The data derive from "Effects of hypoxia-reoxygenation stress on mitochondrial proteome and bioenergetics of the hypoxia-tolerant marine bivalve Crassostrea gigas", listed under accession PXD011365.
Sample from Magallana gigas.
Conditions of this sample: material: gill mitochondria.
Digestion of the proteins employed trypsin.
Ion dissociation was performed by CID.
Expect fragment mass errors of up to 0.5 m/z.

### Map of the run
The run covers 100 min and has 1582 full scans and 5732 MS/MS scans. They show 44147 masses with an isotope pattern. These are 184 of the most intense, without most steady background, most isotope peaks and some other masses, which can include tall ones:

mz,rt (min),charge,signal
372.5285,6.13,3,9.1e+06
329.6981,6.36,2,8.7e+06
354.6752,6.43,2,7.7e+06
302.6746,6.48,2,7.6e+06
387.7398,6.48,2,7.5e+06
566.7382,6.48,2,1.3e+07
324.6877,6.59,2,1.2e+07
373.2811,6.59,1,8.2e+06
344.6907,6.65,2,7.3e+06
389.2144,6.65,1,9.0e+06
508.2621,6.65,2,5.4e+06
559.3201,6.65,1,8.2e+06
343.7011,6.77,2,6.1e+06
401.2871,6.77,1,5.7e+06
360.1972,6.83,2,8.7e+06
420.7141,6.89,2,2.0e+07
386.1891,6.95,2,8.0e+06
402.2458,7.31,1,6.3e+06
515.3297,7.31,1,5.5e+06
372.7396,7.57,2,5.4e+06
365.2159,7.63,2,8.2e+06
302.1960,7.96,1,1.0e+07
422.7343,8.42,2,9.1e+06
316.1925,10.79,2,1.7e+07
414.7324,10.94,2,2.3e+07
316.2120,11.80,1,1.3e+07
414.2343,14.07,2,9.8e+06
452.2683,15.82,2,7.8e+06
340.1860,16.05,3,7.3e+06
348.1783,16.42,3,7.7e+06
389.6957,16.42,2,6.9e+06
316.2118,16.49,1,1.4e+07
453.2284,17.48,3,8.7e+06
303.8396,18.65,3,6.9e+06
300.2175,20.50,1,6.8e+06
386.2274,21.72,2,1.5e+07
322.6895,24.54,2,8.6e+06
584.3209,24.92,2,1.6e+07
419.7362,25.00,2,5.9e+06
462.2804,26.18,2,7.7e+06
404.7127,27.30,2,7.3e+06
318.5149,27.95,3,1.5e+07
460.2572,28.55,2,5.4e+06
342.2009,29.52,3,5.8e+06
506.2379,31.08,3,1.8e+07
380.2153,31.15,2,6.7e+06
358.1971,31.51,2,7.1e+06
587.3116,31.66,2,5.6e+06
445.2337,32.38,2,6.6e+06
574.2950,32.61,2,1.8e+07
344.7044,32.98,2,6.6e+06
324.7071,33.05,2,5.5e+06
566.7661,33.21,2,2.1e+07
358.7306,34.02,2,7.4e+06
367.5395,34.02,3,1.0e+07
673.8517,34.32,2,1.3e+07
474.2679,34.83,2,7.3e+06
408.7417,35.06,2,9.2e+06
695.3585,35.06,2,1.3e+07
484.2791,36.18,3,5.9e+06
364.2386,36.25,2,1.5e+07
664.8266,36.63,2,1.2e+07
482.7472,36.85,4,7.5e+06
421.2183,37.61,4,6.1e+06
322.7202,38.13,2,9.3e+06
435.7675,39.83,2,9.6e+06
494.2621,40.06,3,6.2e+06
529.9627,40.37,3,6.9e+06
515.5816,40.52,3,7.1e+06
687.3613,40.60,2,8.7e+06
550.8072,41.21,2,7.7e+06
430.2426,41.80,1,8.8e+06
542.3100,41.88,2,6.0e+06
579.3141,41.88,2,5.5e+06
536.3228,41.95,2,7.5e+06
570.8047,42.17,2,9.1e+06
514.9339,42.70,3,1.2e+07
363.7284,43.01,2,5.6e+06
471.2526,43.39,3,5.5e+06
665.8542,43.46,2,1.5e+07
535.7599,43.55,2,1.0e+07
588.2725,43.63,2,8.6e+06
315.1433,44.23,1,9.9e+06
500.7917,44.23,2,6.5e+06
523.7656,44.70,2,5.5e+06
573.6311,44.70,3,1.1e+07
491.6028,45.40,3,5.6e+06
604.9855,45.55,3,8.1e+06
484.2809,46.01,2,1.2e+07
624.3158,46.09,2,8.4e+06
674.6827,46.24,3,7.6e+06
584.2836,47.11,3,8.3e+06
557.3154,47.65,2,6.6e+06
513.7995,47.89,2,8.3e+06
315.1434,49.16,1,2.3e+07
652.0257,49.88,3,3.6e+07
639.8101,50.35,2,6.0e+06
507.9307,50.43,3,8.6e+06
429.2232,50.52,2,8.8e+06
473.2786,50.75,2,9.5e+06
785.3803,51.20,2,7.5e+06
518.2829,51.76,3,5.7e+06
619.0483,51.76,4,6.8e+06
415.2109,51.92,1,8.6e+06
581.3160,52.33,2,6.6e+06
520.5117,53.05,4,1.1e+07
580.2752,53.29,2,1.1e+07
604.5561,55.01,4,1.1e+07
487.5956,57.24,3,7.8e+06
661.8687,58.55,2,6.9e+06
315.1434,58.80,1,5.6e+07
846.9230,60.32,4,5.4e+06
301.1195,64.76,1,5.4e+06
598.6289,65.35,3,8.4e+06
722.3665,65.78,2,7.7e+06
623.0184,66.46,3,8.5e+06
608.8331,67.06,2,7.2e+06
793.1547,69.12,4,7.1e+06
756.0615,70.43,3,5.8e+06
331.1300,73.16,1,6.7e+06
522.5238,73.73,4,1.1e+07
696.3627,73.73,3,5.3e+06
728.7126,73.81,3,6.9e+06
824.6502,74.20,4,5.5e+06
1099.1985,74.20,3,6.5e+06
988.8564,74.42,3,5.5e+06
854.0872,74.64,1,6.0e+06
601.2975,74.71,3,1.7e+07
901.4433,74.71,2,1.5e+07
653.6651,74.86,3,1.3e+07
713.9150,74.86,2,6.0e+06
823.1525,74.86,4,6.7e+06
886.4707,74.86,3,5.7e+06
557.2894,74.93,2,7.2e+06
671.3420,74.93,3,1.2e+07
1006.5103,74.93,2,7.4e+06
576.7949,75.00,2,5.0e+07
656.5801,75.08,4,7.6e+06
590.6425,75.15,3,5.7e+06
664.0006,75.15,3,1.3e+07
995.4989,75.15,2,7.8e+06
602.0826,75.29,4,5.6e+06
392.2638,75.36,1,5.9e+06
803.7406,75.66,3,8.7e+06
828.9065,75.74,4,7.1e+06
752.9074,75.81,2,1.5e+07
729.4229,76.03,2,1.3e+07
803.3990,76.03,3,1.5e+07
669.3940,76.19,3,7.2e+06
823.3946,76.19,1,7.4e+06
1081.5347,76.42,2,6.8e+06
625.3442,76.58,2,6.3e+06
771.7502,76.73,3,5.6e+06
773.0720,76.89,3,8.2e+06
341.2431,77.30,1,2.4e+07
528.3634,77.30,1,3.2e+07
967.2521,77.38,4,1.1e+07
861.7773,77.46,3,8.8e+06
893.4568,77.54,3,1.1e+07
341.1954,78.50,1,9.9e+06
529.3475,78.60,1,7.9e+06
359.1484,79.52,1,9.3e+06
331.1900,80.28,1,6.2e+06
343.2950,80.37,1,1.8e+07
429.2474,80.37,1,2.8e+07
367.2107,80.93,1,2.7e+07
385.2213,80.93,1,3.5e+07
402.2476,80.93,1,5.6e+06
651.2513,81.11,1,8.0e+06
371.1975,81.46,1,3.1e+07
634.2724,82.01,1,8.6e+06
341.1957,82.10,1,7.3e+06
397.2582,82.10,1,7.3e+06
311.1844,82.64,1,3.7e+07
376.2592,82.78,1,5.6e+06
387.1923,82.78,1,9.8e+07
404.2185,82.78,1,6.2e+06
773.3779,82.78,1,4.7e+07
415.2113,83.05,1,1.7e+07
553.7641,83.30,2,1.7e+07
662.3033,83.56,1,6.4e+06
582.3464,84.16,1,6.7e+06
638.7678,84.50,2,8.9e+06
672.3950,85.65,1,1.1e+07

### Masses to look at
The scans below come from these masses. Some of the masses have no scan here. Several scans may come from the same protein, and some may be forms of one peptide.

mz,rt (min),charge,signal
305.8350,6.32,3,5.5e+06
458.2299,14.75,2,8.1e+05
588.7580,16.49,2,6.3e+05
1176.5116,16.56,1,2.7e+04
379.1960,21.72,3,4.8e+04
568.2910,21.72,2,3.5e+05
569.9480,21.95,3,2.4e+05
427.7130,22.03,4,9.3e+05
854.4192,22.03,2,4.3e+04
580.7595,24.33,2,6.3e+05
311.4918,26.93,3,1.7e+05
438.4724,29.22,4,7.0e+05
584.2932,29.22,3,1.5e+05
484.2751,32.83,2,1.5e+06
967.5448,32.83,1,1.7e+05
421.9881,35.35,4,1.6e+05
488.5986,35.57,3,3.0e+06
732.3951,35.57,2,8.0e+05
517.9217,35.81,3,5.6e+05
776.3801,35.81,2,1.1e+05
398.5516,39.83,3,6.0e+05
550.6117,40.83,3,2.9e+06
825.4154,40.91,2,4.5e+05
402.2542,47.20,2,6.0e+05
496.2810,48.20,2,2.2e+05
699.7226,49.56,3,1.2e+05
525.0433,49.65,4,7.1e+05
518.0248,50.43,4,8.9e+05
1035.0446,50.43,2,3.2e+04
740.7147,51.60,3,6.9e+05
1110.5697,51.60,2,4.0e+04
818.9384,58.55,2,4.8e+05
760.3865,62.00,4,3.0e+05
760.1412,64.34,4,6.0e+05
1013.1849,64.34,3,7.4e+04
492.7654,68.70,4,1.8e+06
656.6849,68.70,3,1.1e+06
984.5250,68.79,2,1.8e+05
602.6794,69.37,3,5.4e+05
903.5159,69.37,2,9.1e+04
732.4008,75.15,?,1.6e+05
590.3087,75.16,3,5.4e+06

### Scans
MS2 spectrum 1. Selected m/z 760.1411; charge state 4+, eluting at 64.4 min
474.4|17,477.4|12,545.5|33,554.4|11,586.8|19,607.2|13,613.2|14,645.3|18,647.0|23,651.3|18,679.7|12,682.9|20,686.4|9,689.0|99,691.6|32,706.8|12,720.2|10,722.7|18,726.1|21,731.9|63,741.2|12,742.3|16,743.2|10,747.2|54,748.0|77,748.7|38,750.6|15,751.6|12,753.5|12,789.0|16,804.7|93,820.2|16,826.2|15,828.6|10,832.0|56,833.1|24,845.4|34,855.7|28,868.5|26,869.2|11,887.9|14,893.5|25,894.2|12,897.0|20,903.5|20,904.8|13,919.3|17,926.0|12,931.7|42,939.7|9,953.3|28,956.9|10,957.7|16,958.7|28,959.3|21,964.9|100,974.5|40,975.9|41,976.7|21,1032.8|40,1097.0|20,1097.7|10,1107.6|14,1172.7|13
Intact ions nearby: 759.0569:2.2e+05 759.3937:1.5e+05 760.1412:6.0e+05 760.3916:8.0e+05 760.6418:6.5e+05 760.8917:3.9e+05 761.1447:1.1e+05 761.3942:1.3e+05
Assignment: FRGHLDNISNNLLIGATNIENGEANNVK
Probability: 99%
Source protein: Aconitate hydratase, mitochondrial (A0A8W8JSN8, Magallana gigas)
Interpreted peaks: 689.0: b19^3+, 804.7: b14^2+, 748.0: b13^2+, 731.9: b20^3+, 832.0: b23^3+, 931.7: b26^3+, 975.9: b18^2+, 974.5: y9, 1032.8: b19^2+, 845.4: y8, 545.5: y5, 691.6: b12^2+, 868.5: b16^2+, 919.3: b17^2+, 474.4: y4, 477.4: b8^2+

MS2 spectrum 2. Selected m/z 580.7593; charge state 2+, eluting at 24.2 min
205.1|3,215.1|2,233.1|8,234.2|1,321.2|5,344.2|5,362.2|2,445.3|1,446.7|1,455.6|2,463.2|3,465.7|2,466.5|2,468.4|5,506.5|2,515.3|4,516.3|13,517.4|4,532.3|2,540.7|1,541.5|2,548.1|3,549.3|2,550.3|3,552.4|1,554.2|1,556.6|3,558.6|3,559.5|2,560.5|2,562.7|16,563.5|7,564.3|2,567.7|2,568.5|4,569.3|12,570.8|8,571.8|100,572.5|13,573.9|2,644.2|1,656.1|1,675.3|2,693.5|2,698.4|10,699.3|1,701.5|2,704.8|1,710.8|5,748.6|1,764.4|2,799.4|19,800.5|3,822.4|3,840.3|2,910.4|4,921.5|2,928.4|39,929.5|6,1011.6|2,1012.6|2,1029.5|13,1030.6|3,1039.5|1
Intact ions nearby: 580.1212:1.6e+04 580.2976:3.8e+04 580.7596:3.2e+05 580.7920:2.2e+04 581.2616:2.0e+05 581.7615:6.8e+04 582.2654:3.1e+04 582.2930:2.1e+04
Assignment: MTETETFSSK
Probability: 99%
Source protein: Lysosome-associated membrane glycoprotein 5 (A0A8W8KJ23, Magallana gigas)
Interpreted peaks: 571.8: p-H2O^2+, 928.4: y8, 799.4: y7, 1029.5: y9, 572.5: p-NH3^2+, 569.3: y5, 698.4: y6, 233.1: b2, 929.5: y8 13C, 468.4: y4, 321.2: y3, 344.2: b3-H2O, 910.4: y8-H2O, 515.3: y9^2+, 822.4: b7-H2O, 205.1: a2, 1030.6: y9 13C, 800.5: y7 13C, 463.2: b4, 362.2: b3, 699.3: y6 13C

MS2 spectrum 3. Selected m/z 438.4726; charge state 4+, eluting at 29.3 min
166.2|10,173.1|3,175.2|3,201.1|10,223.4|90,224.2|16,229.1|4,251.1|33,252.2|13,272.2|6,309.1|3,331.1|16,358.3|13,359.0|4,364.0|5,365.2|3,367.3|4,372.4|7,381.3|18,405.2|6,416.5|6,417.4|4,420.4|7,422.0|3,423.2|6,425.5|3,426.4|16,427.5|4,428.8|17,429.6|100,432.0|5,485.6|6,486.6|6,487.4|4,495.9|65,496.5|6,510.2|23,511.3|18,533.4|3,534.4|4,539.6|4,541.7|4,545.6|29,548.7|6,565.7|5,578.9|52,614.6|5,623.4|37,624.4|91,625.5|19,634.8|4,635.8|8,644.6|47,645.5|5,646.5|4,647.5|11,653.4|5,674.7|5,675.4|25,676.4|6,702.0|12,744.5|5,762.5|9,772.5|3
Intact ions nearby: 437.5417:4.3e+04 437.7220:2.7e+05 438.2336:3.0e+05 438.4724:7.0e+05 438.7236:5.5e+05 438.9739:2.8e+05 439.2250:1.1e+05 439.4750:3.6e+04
Assignment: QYKEIVTQAEDDRR
Probability: 99%
Source protein: Paramyosin (A0A8W8KVL6, Magallana gigas)
Interpreted peaks: 495.9: y8^2+ or b8^2+, 644.6: b11-H2O^2+, 545.6: y9^2+, 381.3: b6^2+ or y6^2+, 331.1: y2, 702.0: b12-H2O^2+, 166.2: y2^2+, 653.4: b11^2+, 175.2: y1

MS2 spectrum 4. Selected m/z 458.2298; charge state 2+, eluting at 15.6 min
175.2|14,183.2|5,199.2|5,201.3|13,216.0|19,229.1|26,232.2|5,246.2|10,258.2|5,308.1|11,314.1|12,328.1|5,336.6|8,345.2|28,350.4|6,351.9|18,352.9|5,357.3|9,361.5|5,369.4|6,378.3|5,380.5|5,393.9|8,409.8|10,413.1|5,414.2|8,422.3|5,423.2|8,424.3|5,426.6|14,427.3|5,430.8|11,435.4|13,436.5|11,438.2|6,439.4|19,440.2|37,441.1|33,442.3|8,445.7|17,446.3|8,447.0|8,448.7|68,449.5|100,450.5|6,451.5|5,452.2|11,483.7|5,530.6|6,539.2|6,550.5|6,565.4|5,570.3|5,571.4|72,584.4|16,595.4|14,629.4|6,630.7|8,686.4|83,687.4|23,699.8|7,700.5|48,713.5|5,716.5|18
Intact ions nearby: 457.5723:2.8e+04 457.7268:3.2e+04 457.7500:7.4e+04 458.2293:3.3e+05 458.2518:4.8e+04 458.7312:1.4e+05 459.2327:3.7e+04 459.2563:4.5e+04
Assignment: SQEPEIGR
Probability: 99%
Source protein: Metalloendopeptidase (A0A8W8IR81, Magallana gigas)
Interpreted peaks: 449.5: p-H2O^2+, 571.4: y5, 700.5: y6, 345.2: b3 or y3, 216.0: b2, 175.2: y1, 328.1: b3-NH3, 713.5: a7, 232.2: y2, 199.2: b2-NH3

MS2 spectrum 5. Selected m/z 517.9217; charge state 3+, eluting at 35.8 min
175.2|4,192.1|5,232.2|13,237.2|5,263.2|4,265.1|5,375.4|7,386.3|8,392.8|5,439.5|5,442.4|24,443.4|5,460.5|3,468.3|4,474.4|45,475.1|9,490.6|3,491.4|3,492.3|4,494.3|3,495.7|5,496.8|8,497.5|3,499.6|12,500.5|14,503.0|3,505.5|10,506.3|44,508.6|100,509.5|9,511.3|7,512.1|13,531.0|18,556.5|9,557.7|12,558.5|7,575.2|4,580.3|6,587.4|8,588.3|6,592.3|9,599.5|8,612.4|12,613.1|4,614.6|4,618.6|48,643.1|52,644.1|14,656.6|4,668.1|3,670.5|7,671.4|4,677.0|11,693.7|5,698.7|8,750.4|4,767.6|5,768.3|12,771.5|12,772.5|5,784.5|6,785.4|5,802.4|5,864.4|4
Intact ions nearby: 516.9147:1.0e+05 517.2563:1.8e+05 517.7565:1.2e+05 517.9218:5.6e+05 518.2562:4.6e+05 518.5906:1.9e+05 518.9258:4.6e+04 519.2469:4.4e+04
Assignment: QAEYIYNASHSIR
Probability: 99%
Source protein: XK-related protein (CGI_10026220, K1QE53, Magallana gigas)
Interpreted peaks: 474.4: y8^2+, 531.0: y9^2+, 768.3: b6, 612.4: y10^2+, 677.0: y11^2+, 475.1: b4-NH3, 587.4: b5-H2O, 670.5: y6, 784.5: y7, 392.8: y7^2+, 175.2: y1, 671.4: y6 13C, 492.3: b4, 494.3: y4-H2O

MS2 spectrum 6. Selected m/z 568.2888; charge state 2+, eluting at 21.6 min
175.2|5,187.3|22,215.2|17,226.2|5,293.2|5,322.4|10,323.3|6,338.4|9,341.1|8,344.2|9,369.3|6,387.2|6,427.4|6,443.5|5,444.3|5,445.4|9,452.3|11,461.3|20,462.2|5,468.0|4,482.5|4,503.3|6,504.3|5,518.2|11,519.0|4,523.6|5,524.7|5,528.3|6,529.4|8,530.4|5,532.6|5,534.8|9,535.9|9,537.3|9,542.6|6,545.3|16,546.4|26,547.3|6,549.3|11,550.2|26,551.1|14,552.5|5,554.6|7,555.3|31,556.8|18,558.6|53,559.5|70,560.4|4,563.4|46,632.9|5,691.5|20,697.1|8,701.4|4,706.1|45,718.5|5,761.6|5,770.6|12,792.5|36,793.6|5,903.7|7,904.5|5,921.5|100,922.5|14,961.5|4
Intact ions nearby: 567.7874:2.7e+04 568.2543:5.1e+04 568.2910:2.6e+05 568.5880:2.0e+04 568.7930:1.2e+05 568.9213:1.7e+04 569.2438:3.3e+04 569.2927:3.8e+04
Assignment: TIETQPQYR
Probability: 99%
Source protein: Metalloendopeptidase (A0A8W8IR81, Magallana gigas)
Interpreted peaks: 921.5: y7, 559.5: p-H2O^2+, 563.4: y4, 792.5: y6, 555.3: b5-H2O, 546.4: y4-NH3, 187.3: a2, 691.5: y5, 461.3: y7^2+, 215.2: b2, 922.5: y7 13C, 452.3: y7-H2O^2+, 338.4: y2, 344.2: b3, 445.4: b4, 547.3: y4-NH3 13C, 427.4: b4-H2O, 175.2: y1, 793.6: y6 13C, 961.5: b8

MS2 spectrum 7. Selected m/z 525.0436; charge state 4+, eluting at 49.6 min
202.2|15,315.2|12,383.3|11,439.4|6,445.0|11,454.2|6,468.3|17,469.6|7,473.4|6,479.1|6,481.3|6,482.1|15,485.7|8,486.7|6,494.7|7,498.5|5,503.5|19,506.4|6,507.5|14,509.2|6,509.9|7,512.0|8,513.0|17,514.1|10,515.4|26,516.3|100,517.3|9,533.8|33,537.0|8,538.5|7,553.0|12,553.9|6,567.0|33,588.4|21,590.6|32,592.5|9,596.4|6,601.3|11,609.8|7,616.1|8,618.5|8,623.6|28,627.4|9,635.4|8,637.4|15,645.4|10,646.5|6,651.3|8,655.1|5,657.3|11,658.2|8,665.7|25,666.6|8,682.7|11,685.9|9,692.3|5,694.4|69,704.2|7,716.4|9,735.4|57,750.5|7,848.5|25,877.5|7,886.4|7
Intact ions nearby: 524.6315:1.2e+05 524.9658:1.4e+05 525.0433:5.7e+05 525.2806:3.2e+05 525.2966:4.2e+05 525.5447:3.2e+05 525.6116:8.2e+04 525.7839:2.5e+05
Assignment: QTVAVGVIKEVEKAEPSQGK
Probability: 99%
Source protein: Elongation factor 1-alpha (EF1-alpha, Q75W48, Magallana gigas)
Interpreted peaks: 516.3: y5, 533.8: y15^3+, 567.0: y16^3+, 590.6: y17^3+, 623.6: y18^3+, 665.7: y12^2+, 202.2: a2, 637.4: b7-H2O, 315.2: y3-NH3, 601.3: y11^2+, 383.3: b4-NH3, 645.4: y6, 517.3: y5 13C, 716.4: y7, 651.3: b19^3+ or y19-H2O^3+, 618.5: b12-H2O^2+, 537.0: y10^2+, 750.5: b8-H2O, 481.3: b5-H2O

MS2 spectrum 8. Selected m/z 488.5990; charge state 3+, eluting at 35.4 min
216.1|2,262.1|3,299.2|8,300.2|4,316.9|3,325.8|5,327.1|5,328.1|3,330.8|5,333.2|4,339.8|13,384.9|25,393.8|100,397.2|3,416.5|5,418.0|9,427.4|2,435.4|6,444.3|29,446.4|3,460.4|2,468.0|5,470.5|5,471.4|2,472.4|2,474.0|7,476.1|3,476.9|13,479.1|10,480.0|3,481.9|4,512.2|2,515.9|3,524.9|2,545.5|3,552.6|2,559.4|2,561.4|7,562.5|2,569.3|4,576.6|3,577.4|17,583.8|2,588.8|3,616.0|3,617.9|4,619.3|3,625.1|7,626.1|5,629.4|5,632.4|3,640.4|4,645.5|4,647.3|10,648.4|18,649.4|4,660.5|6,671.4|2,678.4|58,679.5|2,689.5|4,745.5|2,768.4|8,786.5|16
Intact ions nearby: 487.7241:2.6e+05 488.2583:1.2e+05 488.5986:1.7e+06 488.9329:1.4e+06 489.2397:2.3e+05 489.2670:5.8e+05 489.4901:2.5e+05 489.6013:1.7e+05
Assignment: SKFTITPGSEQIR
Probability: 99%
Source protein: Aconitate hydratase, mitochondrial (A0A8W8JSN8, Magallana gigas)
Interpreted peaks: 393.8: y7^2+, 678.4: b6, 444.3: y8^2+, 384.9: y7-H2O^2+, 577.4: b5, 786.5: y7, 339.8: b6^2+, 768.4: y7-H2O, 632.4: y5, 545.5: y4, 679.5: b6 13C, 216.1: b2

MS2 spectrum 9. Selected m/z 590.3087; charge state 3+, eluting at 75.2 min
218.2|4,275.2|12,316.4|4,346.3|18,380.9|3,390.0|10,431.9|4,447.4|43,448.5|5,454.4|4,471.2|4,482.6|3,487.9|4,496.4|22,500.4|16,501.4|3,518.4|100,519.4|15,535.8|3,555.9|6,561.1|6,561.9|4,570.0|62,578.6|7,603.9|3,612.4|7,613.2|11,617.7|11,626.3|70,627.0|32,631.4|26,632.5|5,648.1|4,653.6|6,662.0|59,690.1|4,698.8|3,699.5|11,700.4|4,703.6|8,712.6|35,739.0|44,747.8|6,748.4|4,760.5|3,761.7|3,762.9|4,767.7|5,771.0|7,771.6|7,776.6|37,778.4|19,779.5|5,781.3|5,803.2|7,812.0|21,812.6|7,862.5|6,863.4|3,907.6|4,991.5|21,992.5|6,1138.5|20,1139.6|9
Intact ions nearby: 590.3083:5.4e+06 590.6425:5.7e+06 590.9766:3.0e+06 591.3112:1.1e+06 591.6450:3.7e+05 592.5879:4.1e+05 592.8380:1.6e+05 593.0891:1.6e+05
Assignment: DLNKEVYEFLATAGAK
Probability: 99%
Source protein: Aconitate hydratase, mitochondrial (A0A8W8JSN8, Magallana gigas)
Interpreted peaks: 518.4: y6, 626.3: b10^2+, 570.0: b9^2+, 662.0: b11^2+, 739.0: b13-H2O^2+, 447.4: y5, 776.6: b14^2+, 712.6: b12^2+, 631.4: y7, 496.4: b8^2+, 991.5: b8, 812.0: b15^2+, 1138.5: b9, 778.4: y8, 346.3: y4, 500.4: y6-H2O, 519.4: y6 13C, 275.2: y3, 617.7: b10-H2O^2+ or b10-NH3^2+, 699.5: b6, 390.0: y8^2+, 1139.6: b9 13C, 771.0: y14^2+, 862.5: b7, 992.5: b8 13C, 632.5: y7 13C, 779.5: y8 13C, 448.5: y5 13C, 471.2: b4, 907.6: y9, 218.2: y2, 454.4: y9^2+, 700.4: b6 13C, 535.8: y10^2+, 760.5: y8-H2O, 501.4: y6-H2O 13C, 863.4: b7 13C

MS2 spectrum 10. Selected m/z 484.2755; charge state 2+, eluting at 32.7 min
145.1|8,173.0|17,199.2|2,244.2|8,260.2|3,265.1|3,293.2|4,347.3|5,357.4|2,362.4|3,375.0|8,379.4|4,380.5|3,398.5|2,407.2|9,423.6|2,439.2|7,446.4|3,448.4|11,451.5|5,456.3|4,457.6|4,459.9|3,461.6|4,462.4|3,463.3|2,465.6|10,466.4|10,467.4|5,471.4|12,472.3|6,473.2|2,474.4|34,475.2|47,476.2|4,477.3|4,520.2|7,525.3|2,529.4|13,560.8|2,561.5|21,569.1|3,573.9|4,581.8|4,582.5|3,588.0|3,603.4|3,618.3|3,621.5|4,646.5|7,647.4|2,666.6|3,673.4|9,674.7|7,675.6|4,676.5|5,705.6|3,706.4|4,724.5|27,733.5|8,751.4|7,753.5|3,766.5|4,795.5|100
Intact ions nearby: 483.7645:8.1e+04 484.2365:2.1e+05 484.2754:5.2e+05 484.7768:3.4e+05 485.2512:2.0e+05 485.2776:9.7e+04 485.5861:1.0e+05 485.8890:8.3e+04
Assignment: TAAYITSIK
Probability: 99%
Source protein: glutamate dehydrogenase [NAD(P)(+)] (CGI_10017227, K1QRQ2, Magallana gigas)
Interpreted peaks: 795.5: y7, 475.2: p-H2O^2+, 724.5: y6, 561.5: y5, 173.0: b2, 448.4: y4, 407.2: b4, 244.2: b3, 145.1: a2, 520.2: b5, 347.3: y3, 706.4: y6-H2O, 621.5: b6, 260.2: y2, 603.4: b6-H2O

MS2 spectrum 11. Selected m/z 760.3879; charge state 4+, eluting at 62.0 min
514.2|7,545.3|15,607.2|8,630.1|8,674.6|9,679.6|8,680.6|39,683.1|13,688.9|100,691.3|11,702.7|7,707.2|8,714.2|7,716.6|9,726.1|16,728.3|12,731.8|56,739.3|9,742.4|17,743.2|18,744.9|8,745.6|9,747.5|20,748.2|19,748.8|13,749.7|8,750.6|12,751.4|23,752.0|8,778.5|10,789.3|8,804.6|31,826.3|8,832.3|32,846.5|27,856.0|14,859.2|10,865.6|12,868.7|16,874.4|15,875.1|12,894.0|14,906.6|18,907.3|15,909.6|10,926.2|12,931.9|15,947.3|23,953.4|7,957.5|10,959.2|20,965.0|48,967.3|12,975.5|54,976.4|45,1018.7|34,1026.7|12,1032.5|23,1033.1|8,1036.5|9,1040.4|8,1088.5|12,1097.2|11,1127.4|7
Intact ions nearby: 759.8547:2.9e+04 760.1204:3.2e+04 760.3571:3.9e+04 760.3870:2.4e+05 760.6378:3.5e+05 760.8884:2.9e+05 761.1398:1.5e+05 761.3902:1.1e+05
Compared with scan 1, this peptide measures about 0.99 Da heavier. The peaks in common include that scan's b13^2+, b14^2+, b16^2+, b19^3+, b20^3+, b23^3+ and y5.
Assignment: FRGHLDNISNNLLIGATNIEN[Deamidated]GEANNVK
Probability: 95%
Source protein: Aconitate hydratase, mitochondrial (A0A8W8JSN8, Magallana gigas)
Interpreted peaks: 688.9: b19^3+, 731.8: b20^3+, 975.5: y9, 832.3: b23^3+, 804.6: b14^2+, 846.5: y8, 748.2: b13^2+, 868.7: b16^2+, 545.3: y5, 1097.2: b20^2+, 957.5: y9-H2O, 716.6: y14^2+, 674.6: y6, 1040.4: b9, 953.4: b8

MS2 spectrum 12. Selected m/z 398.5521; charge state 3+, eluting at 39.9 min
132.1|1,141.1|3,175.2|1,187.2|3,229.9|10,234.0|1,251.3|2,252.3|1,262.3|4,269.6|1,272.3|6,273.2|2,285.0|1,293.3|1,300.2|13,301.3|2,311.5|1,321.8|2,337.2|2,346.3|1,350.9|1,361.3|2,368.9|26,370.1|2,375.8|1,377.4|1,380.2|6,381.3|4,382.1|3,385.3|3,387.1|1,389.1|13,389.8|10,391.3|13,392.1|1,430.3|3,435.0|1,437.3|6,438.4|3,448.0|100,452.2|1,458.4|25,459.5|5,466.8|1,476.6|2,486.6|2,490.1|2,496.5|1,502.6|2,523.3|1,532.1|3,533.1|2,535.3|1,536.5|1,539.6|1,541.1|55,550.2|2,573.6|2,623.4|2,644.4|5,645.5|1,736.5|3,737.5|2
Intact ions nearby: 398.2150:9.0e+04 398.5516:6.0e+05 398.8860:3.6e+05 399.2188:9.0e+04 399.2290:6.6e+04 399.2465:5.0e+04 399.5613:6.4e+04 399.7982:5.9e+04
Assignment: IWIHADPVSR
Probability: 99%
Source protein: Nicastrin (A0A8W8LG29, Magallana gigas)
Interpreted peaks: 448.0: y8^2+, 541.1: y9^2+, 368.9: b6^2+, 458.4: y4, 391.3: y7^2+, 300.2: b2, 229.9: y4^2+, 272.3: a2, 644.4: y6, 459.5: y4 13C, 262.3: y2, 736.5: b6, 385.3: a3, 737.5: b6 13C, 645.5: y6 13C

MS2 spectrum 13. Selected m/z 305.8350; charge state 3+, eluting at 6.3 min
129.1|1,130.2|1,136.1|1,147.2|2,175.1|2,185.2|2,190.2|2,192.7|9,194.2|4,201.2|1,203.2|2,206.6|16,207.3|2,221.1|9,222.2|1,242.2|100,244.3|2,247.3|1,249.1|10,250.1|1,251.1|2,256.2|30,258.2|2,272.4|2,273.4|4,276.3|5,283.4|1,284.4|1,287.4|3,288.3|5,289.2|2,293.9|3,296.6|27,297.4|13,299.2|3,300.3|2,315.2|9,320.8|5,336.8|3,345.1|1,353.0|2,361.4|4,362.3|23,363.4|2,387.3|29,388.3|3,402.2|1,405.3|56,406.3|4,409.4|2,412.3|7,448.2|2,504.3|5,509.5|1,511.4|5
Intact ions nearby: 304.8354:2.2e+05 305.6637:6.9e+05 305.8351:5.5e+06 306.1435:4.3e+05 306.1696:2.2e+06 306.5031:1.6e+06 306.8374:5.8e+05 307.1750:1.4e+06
Assignment: SRAPVEEK
Probability: 99%
Source protein: glutamate dehydrogenase [NAD(P)(+)] (CGI_10017227, K1QRQ2, Magallana gigas)
Interpreted peaks: 405.3: y3, 256.2: b5^2+, 387.3: y3-H2O, 206.6: b4^2+, 315.2: b3, 412.3: b4, 320.8: b6^2+, 276.3: y2, 504.3: y4, 511.4: b5, 406.3: y3 13C, 336.8: y6^2+, 258.2: y2-H2O, 244.3: b2

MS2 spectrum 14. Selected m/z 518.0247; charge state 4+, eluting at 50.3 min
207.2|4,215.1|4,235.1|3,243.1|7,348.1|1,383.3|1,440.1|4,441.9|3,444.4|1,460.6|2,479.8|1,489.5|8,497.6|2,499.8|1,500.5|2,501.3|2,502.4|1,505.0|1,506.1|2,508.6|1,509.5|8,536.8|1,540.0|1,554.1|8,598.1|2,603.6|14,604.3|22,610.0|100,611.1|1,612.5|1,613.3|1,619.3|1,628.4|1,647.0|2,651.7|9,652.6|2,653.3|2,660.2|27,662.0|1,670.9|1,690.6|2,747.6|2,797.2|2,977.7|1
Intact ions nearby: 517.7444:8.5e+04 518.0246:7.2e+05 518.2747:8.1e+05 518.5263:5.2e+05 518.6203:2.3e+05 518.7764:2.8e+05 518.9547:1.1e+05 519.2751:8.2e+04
Assignment: LEPHVNGPFTPDLAHPISK
Probability: 99%
Source protein: Aconitate hydratase, mitochondrial (A0A8W8JSN8, Magallana gigas)
Interpreted peaks: 610.0: y17^3+, 489.5: y9^2+, 441.9: y12^3+

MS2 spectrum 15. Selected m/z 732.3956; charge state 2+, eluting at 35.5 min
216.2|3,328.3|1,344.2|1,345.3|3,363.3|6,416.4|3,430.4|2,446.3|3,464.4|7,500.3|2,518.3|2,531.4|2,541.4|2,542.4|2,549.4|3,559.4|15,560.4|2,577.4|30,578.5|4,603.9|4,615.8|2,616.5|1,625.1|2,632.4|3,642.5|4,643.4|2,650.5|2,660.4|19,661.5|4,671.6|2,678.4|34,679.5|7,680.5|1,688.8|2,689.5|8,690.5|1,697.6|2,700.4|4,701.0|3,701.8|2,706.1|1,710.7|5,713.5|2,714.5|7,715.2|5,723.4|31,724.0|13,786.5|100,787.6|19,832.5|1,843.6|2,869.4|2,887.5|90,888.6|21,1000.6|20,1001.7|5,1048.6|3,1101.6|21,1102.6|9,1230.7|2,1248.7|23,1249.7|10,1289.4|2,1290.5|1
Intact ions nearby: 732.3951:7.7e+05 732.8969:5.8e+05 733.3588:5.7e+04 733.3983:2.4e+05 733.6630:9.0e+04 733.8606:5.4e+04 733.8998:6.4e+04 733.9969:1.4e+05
The same neutral mass as scan 8, in a different charge state and at about the same time. Recurring here: scan 8's b2, b5, b6, y5 and y7.
Assignment: SKFTITPGSEQIR
Probability: 99%
Source protein: Aconitate hydratase, mitochondrial (A0A8W8JSN8, Magallana gigas)
Interpreted peaks: 786.5: y7, 887.5: y8, 678.4: b6, 723.4: p-H2O^2+, 577.4: b5, 1248.7: y11, 888.6: y8 13C, 1101.6: y10, 1000.6: y9, 787.6: y7 13C, 660.4: b6-H2O, 559.4: b5-H2O, 1249.7: y11 13C, 1102.6: y10 13C, 689.5: y6, 464.4: b4, 679.5: b6 13C, 363.3: b3, 1001.7: y9 13C, 578.5: b5 13C, 549.4: a5, 632.4: y5, 446.3: b4-H2O, 1048.6: b10, 216.2: b2, 416.4: y3, 869.4: y8-H2O, 542.4: y10-H2O^2+, 690.5: y6 13C, 832.5: b8

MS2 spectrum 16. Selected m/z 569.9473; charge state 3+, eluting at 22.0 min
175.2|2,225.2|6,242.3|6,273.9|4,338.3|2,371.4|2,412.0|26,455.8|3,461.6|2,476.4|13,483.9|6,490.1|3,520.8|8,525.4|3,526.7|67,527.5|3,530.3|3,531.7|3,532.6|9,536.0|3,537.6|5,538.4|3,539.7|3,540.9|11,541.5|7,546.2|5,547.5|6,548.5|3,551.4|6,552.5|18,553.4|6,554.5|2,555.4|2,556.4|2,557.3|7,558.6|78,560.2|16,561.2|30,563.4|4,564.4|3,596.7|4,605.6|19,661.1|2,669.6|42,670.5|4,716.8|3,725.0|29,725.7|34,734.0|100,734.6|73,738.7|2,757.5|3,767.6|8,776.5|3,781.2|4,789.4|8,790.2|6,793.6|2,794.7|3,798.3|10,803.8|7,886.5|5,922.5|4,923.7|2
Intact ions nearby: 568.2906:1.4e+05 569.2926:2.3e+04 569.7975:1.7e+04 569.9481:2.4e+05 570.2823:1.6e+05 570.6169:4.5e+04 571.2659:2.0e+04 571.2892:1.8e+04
Assignment: LQEKEEEFENTRR
Probability: 99%
Source protein: Paramyosin (A0A8W8M4N2, Magallana gigas)
Interpreted peaks: 734.0: y11^2+, 669.6: y10^2+, 725.0: y11-H2O^2+, 412.0: y6^2+, 605.6: y9^2+, 476.4: y7^2+, 540.9: y8^2+, 798.3: y12^2+, 532.6: y12^3+ or y8-NH3^2+, 789.4: y12-NH3^2+ or y12-H2O^2+, 767.6: b12^2+, 242.3: b2, 546.2: y4, 886.5: b7, 757.5: b6, 175.2: y1

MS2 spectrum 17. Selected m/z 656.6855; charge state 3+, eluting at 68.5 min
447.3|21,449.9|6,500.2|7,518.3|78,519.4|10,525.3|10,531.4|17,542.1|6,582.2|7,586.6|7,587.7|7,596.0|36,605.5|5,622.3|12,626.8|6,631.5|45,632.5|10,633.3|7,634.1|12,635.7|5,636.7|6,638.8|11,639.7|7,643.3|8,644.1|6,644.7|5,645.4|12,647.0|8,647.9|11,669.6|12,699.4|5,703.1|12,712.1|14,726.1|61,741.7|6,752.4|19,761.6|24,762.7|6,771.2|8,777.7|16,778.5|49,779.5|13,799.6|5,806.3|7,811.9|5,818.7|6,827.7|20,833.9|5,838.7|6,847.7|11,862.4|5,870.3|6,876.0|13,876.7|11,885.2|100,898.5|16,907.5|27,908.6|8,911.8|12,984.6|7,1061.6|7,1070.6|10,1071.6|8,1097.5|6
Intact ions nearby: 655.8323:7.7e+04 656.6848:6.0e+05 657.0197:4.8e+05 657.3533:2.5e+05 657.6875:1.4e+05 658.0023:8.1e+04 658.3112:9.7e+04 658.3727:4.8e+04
Compared with scan 9, the neutral mass is about 199.13 Da heavier. The peaks in common include scan 9's y5, y6, y7, y8, y9 and y14^2+. Shifted by that mass, divided by the ion's charge: that scan's b6 to 898.5 (b8 here), b7 to 1061.6 (b9 here), b8^2+ to 596.0 (b10^2+ here), b9^2+ to 669.6 (b11^2+ here), b10^2+ to 726.1 (b12^2+ here).
Assignment: AKDLNKEVYEFLATAGAK
Probability: 99%
Source protein: Aconitate hydratase, mitochondrial (A0A8W8JSN8, Magallana gigas)
Interpreted peaks: 885.2: y16^2+, 518.3: y6, 726.1: b12^2+, 778.5: y8, 631.5: y7, 596.0: b10^2+, 907.5: y9, 761.6: b13^2+, 447.3: y5, 827.7: y15^2+, 752.4: b13-H2O^2+, 531.4: b9^2+, 898.5: b8, 779.5: y8 13C, 876.0: b16^2+ or y16-H2O^2+, 669.6: b11^2+, 911.8: b17^2+, 847.7: b15^2+, 1070.6: y10, 525.3: b5-NH3, 632.5: y7 13C, 519.4: y6 13C, 1071.6: y10 13C, 771.2: y14^2+, 908.6: y9 13C, 1061.6: b9, 449.9: b8^2+, 799.6: b7, 811.9: b14^2+

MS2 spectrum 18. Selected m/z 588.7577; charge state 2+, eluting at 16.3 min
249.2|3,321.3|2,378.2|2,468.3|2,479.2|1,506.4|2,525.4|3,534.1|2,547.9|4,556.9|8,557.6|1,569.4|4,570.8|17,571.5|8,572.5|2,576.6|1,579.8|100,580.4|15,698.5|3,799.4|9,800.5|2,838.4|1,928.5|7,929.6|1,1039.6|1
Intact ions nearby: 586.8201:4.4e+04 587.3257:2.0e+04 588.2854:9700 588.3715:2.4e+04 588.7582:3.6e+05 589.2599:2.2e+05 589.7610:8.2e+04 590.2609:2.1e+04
Against scan 2, the neutral mass is about 16.00 Da heavier. The peaks in common include that scan's y3, y4, y5, y6, y7 and y8. Shifted by that mass: scan 2's b2 to 249.2, b3 to 378.2, b4 to 479.2.
Assignment: M[Oxidation]TETETFSSK
Probability: 99%
Source protein: Lysosome-associated membrane glycoprotein 5 (A0A8W8KJ23, Magallana gigas)
Interpreted peaks: 579.8: p-H2O^2+, 799.4: y7, 928.5: y8, 569.4: y5, 249.2: b2, 698.5: y6, 321.3: y3, 506.4: y9-H2O^2+, 468.3: y4, 378.2: b3, 800.5: y7 13C, 838.4: b7-H2O, 929.6: y8 13C, 479.2: b4

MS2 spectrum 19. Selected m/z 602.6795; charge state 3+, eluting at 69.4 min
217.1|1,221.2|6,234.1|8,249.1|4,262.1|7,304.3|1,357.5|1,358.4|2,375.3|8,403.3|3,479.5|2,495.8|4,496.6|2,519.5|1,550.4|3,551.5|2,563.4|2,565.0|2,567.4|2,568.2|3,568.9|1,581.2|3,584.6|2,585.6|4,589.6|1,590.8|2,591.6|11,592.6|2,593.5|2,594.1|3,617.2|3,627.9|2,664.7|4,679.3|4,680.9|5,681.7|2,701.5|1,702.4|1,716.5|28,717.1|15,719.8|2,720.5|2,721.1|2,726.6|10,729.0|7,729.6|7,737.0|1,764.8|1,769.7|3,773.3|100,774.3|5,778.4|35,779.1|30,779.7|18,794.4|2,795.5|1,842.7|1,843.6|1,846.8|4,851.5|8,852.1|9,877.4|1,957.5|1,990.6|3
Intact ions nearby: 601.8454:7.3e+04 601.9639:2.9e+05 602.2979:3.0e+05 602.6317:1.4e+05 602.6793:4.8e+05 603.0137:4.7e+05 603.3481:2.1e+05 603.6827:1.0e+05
Assignment: NFLAQVIILNHPGEIK
Probability: 99%
Source protein: Elongation factor 1-alpha (EF1-alpha, Q75W48, Magallana gigas)
Interpreted peaks: 773.3: y14^2+, 716.5: y13^2+, 375.3: b3, 234.1: a2, 262.1: b2, 846.8: y15^2+, 617.2: y11^2+, 794.4: y7, 567.4: y10^2+, 795.5: y7 13C

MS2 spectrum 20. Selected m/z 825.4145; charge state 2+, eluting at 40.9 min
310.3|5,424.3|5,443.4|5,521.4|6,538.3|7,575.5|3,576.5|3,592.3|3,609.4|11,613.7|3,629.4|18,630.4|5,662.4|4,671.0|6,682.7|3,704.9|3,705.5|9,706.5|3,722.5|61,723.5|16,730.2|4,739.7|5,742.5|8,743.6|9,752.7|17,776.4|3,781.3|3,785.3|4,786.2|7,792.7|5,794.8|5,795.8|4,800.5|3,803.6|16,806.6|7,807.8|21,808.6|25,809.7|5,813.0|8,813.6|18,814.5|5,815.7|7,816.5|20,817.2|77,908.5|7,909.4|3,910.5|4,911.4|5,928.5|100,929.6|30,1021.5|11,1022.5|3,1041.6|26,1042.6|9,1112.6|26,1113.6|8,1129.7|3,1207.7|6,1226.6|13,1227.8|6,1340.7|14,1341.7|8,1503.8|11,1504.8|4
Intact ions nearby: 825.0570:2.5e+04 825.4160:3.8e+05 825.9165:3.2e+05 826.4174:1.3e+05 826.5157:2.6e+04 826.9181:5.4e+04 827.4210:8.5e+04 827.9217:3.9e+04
Assignment: ATNRGELADLANNYK
Probability: 99%
Source protein: Aconitate hydratase, mitochondrial (A0A8W8JSN8, Magallana gigas)
Interpreted peaks: 928.5: b9, 722.5: y6, 929.6: b9 13C, 1041.6: b10, 1112.6: b11, 816.5: p-H2O^2+, 629.4: b6, 813.6: b8, 752.7: b14^2+, 723.5: y6 13C, 1340.7: b13, 1226.6: b12, 609.4: y5, 1021.5: y9, 1503.8: b14, 743.6: b14-H2O^2+, 1042.6: b10 13C, 1341.7: b13 13C, 1113.6: b11 13C, 742.5: b7, 538.3: y4, 908.5: y8, 1227.8: b12 13C, 1207.7: y11, 911.4: b9-NH3, 630.4: b6 13C, 310.3: y2, 814.5: b8 13C, 443.4: b4, 424.3: y3, 1504.8: b14 13C, 910.5: b9-H2O, 592.3: y5-NH3, 1022.5: y9 13C, 909.4: y8 13C

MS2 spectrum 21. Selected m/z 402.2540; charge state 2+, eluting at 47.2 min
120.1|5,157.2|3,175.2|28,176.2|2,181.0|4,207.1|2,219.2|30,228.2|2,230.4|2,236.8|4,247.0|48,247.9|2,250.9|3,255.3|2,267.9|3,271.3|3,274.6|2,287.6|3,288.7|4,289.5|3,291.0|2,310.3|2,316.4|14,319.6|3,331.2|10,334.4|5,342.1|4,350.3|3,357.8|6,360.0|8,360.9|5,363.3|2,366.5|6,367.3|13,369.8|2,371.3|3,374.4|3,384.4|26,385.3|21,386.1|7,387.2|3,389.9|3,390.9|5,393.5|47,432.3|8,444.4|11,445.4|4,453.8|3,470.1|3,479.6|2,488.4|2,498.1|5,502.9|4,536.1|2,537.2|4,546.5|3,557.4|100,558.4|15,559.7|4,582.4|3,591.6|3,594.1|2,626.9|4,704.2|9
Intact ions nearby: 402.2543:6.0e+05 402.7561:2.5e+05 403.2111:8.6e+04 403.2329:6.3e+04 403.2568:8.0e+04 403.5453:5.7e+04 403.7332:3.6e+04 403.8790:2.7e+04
Assignment: VFLIPSK
Probability: 85%
Alternative assignments: none of these 15%
Source protein: Nicastrin (A0A8W8LG29, Magallana gigas)
Interpreted peaks: 557.4: y5, 247.0: b2, 393.5: p-H2O^2+, 219.2: a2, 558.4: y5 13C, 444.4: y4, 331.2: y3, 704.2: y6, 120.1: Imm-F, 342.1: b3-H2O, 445.4: y4 13C

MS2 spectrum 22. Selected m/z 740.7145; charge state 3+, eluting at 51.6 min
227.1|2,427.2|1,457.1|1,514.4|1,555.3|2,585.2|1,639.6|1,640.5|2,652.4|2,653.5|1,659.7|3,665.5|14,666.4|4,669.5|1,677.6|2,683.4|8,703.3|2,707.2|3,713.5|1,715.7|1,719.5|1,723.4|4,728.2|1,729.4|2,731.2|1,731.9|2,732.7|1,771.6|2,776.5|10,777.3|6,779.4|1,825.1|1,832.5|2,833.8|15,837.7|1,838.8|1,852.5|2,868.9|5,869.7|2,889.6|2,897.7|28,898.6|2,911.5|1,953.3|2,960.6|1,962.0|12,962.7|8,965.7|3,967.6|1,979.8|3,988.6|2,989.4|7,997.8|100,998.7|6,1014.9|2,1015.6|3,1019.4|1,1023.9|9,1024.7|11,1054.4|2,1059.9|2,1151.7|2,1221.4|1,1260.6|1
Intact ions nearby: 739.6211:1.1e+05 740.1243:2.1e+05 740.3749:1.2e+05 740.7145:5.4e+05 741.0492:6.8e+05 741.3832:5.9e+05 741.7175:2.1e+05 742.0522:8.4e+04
Assignment: IIAEGANGPTTM[Oxidation]GADKIFLER
Probability: 90%
Source protein: glutamate dehydrogenase [NAD(P)(+)] (CGI_10017227, K1QRQ2, Magallana gigas)
Interpreted peaks: 997.8: y19^2+, 897.7: y17^2+, 833.8: y15^2+, 665.5: y19^3+, 962.0: y18^2+, 776.5: y14^2+, 1023.9: b20^2+, 868.9: y16^2+, 1054.4: y20^2+, 988.6: y19-H2O^2+, 652.4: b7-NH3

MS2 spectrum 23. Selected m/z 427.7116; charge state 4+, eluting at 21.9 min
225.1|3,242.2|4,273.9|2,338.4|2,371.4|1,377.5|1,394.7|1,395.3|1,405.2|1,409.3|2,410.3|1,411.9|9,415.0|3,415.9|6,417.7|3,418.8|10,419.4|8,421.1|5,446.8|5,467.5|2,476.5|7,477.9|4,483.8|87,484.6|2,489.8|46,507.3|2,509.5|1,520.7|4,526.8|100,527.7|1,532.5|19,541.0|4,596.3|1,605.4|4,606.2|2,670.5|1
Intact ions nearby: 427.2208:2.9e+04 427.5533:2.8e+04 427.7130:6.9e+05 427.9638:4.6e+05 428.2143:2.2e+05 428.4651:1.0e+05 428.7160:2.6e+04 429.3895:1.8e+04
Same neutral mass as scan 16, in a different charge state and at about the same time. Shared peaks include scan 16's b2, y6^2+, y7^2+, y8^2+ and y9^2+.
Assignment: LQEKEEEFENTRR
Probability: 99%
Source protein: Paramyosin (A0A8W8M4N2, Magallana gigas)
Interpreted peaks: 483.8: y11-H2O^3+, 489.8: y11^3+, 532.5: y12^3+ or y8-NH3^2+, 411.9: y6^2+, 476.5: y7^2+, 242.2: b2, 605.4: y9^2+, 541.0: y8^2+, 225.1: b2-NH3, 273.9: y4^2+

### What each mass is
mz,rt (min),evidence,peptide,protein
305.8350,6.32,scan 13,SRAPVEEK,glutamate dehydrogenase [NAD(P)(+)] (K1QRQ2)
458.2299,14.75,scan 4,SQEPEIGR,Metalloendopeptidase (A0A8W8IR81)
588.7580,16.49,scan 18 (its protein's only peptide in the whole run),M[Oxidation]TETETFSSK,Lysosome-associated membrane glycoprotein 5 (A0A8W8KJ23) (rests on one peptide)
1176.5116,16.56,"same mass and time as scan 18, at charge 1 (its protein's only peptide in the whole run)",M[Oxidation]TETETFSSK,Lysosome-associated membrane glycoprotein 5 (A0A8W8KJ23) (rests on one peptide)
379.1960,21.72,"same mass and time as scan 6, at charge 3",TIETQPQYR,Metalloendopeptidase (A0A8W8IR81)
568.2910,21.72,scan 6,TIETQPQYR,Metalloendopeptidase (A0A8W8IR81)
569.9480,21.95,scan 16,LQEKEEEFENTRR,Paramyosin (A0A8W8M4N2)
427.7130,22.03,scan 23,LQEKEEEFENTRR,Paramyosin (A0A8W8M4N2)
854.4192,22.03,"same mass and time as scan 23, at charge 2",LQEKEEEFENTRR,Paramyosin (A0A8W8M4N2)
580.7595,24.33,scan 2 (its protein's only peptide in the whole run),MTETETFSSK,Lysosome-associated membrane glycoprotein 5 (A0A8W8KJ23) (rests on one peptide)
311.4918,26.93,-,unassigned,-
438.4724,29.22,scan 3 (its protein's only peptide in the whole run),QYKEIVTQAEDDRR,Paramyosin (A0A8W8KVL6) (rests on one peptide)
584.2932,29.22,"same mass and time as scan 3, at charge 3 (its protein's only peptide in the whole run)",QYKEIVTQAEDDRR,Paramyosin (A0A8W8KVL6) (rests on one peptide)
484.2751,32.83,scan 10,TAAYITSIK,glutamate dehydrogenase [NAD(P)(+)] (K1QRQ2)
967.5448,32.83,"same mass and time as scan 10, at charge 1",TAAYITSIK,glutamate dehydrogenase [NAD(P)(+)] (K1QRQ2)
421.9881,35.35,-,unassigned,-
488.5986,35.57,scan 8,SKFTITPGSEQIR,"Aconitate hydratase, mitochondrial (A0A8W8JSN8)"
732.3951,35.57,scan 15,SKFTITPGSEQIR,"Aconitate hydratase, mitochondrial (A0A8W8JSN8)"
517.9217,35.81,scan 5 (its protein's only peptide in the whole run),QAEYIYNASHSIR,XK-related protein (K1QE53) (rests on one peptide)
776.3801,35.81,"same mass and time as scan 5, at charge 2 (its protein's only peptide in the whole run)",QAEYIYNASHSIR,XK-related protein (K1QE53) (rests on one peptide)
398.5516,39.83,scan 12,IWIHADPVSR,Nicastrin (A0A8W8LG29)
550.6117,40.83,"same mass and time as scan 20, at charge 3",ATNRGELADLANNYK,"Aconitate hydratase, mitochondrial (A0A8W8JSN8)"
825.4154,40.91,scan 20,ATNRGELADLANNYK,"Aconitate hydratase, mitochondrial (A0A8W8JSN8)"
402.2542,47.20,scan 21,VFLIPSK,Nicastrin (A0A8W8LG29)
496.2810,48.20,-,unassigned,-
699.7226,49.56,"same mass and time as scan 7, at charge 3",QTVAVGVIKEVEKAEPSQGK,EF1-alpha
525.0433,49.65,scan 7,QTVAVGVIKEVEKAEPSQGK,EF1-alpha
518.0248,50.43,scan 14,LEPHVNGPFTPDLAHPISK,"Aconitate hydratase, mitochondrial (A0A8W8JSN8)"
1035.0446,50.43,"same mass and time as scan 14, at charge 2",LEPHVNGPFTPDLAHPISK,"Aconitate hydratase, mitochondrial (A0A8W8JSN8)"
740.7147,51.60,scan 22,IIAEGANGPTTM[Oxidation]GADKIFLER,glutamate dehydrogenase [NAD(P)(+)] (K1QRQ2)
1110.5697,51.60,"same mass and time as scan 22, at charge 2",IIAEGANGPTTM[Oxidation]GADKIFLER,glutamate dehydrogenase [NAD(P)(+)] (K1QRQ2)
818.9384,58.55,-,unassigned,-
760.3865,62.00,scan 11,FRGHLDNISNNLLIGATNIEN[Deamidated]GEANNVK,"Aconitate hydratase, mitochondrial (A0A8W8JSN8)"
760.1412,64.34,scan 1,FRGHLDNISNNLLIGATNIENGEANNVK,"Aconitate hydratase, mitochondrial (A0A8W8JSN8)"
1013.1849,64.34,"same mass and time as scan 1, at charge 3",FRGHLDNISNNLLIGATNIENGEANNVK,"Aconitate hydratase, mitochondrial (A0A8W8JSN8)"
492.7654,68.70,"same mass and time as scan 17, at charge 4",AKDLNKEVYEFLATAGAK,"Aconitate hydratase, mitochondrial (A0A8W8JSN8)"
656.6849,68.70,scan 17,AKDLNKEVYEFLATAGAK,"Aconitate hydratase, mitochondrial (A0A8W8JSN8)"
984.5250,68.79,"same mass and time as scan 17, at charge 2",AKDLNKEVYEFLATAGAK,"Aconitate hydratase, mitochondrial (A0A8W8JSN8)"
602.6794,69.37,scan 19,NFLAQVIILNHPGEIK,EF1-alpha
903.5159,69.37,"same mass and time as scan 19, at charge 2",NFLAQVIILNHPGEIK,EF1-alpha
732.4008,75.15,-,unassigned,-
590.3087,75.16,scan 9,DLNKEVYEFLATAGAK,"Aconitate hydratase, mitochondrial (A0A8W8JSN8)"

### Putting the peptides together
- Scans 1, 8, 9, 11, 14, 15, 17 and 20: 6 peptides of Aconitate hydratase, mitochondrial (A0A8W8JSN8, Magallana gigas). These scans cover residues 144-161, 310-324, 346-364, 413-425 and 607-634 of its 783 residues.
- Scans 4 and 6: 2 peptides of Metalloendopeptidase (A0A8W8IR81, Magallana gigas). These scans cover residues 252-268 of its 927 residues.
- Scans 7 and 19: 2 peptides of Elongation factor 1-alpha (EF1-alpha, Q75W48, Magallana gigas). These scans cover residues 339-354 and 431-450 of its 462 residues.
- Scans 10, 13 and 22: 3 peptides of glutamate dehydrogenase [NAD(P)(+)] (CGI_10017227, K1QRQ2, Magallana gigas). These scans cover residues 74-81, 383-403 and 520-528 of its 542 residues.
- Scans 12 and 21: 2 peptides of Nicastrin (A0A8W8LG29, Magallana gigas). These scans cover residues 380-389 and 667-673 of its 744 residues.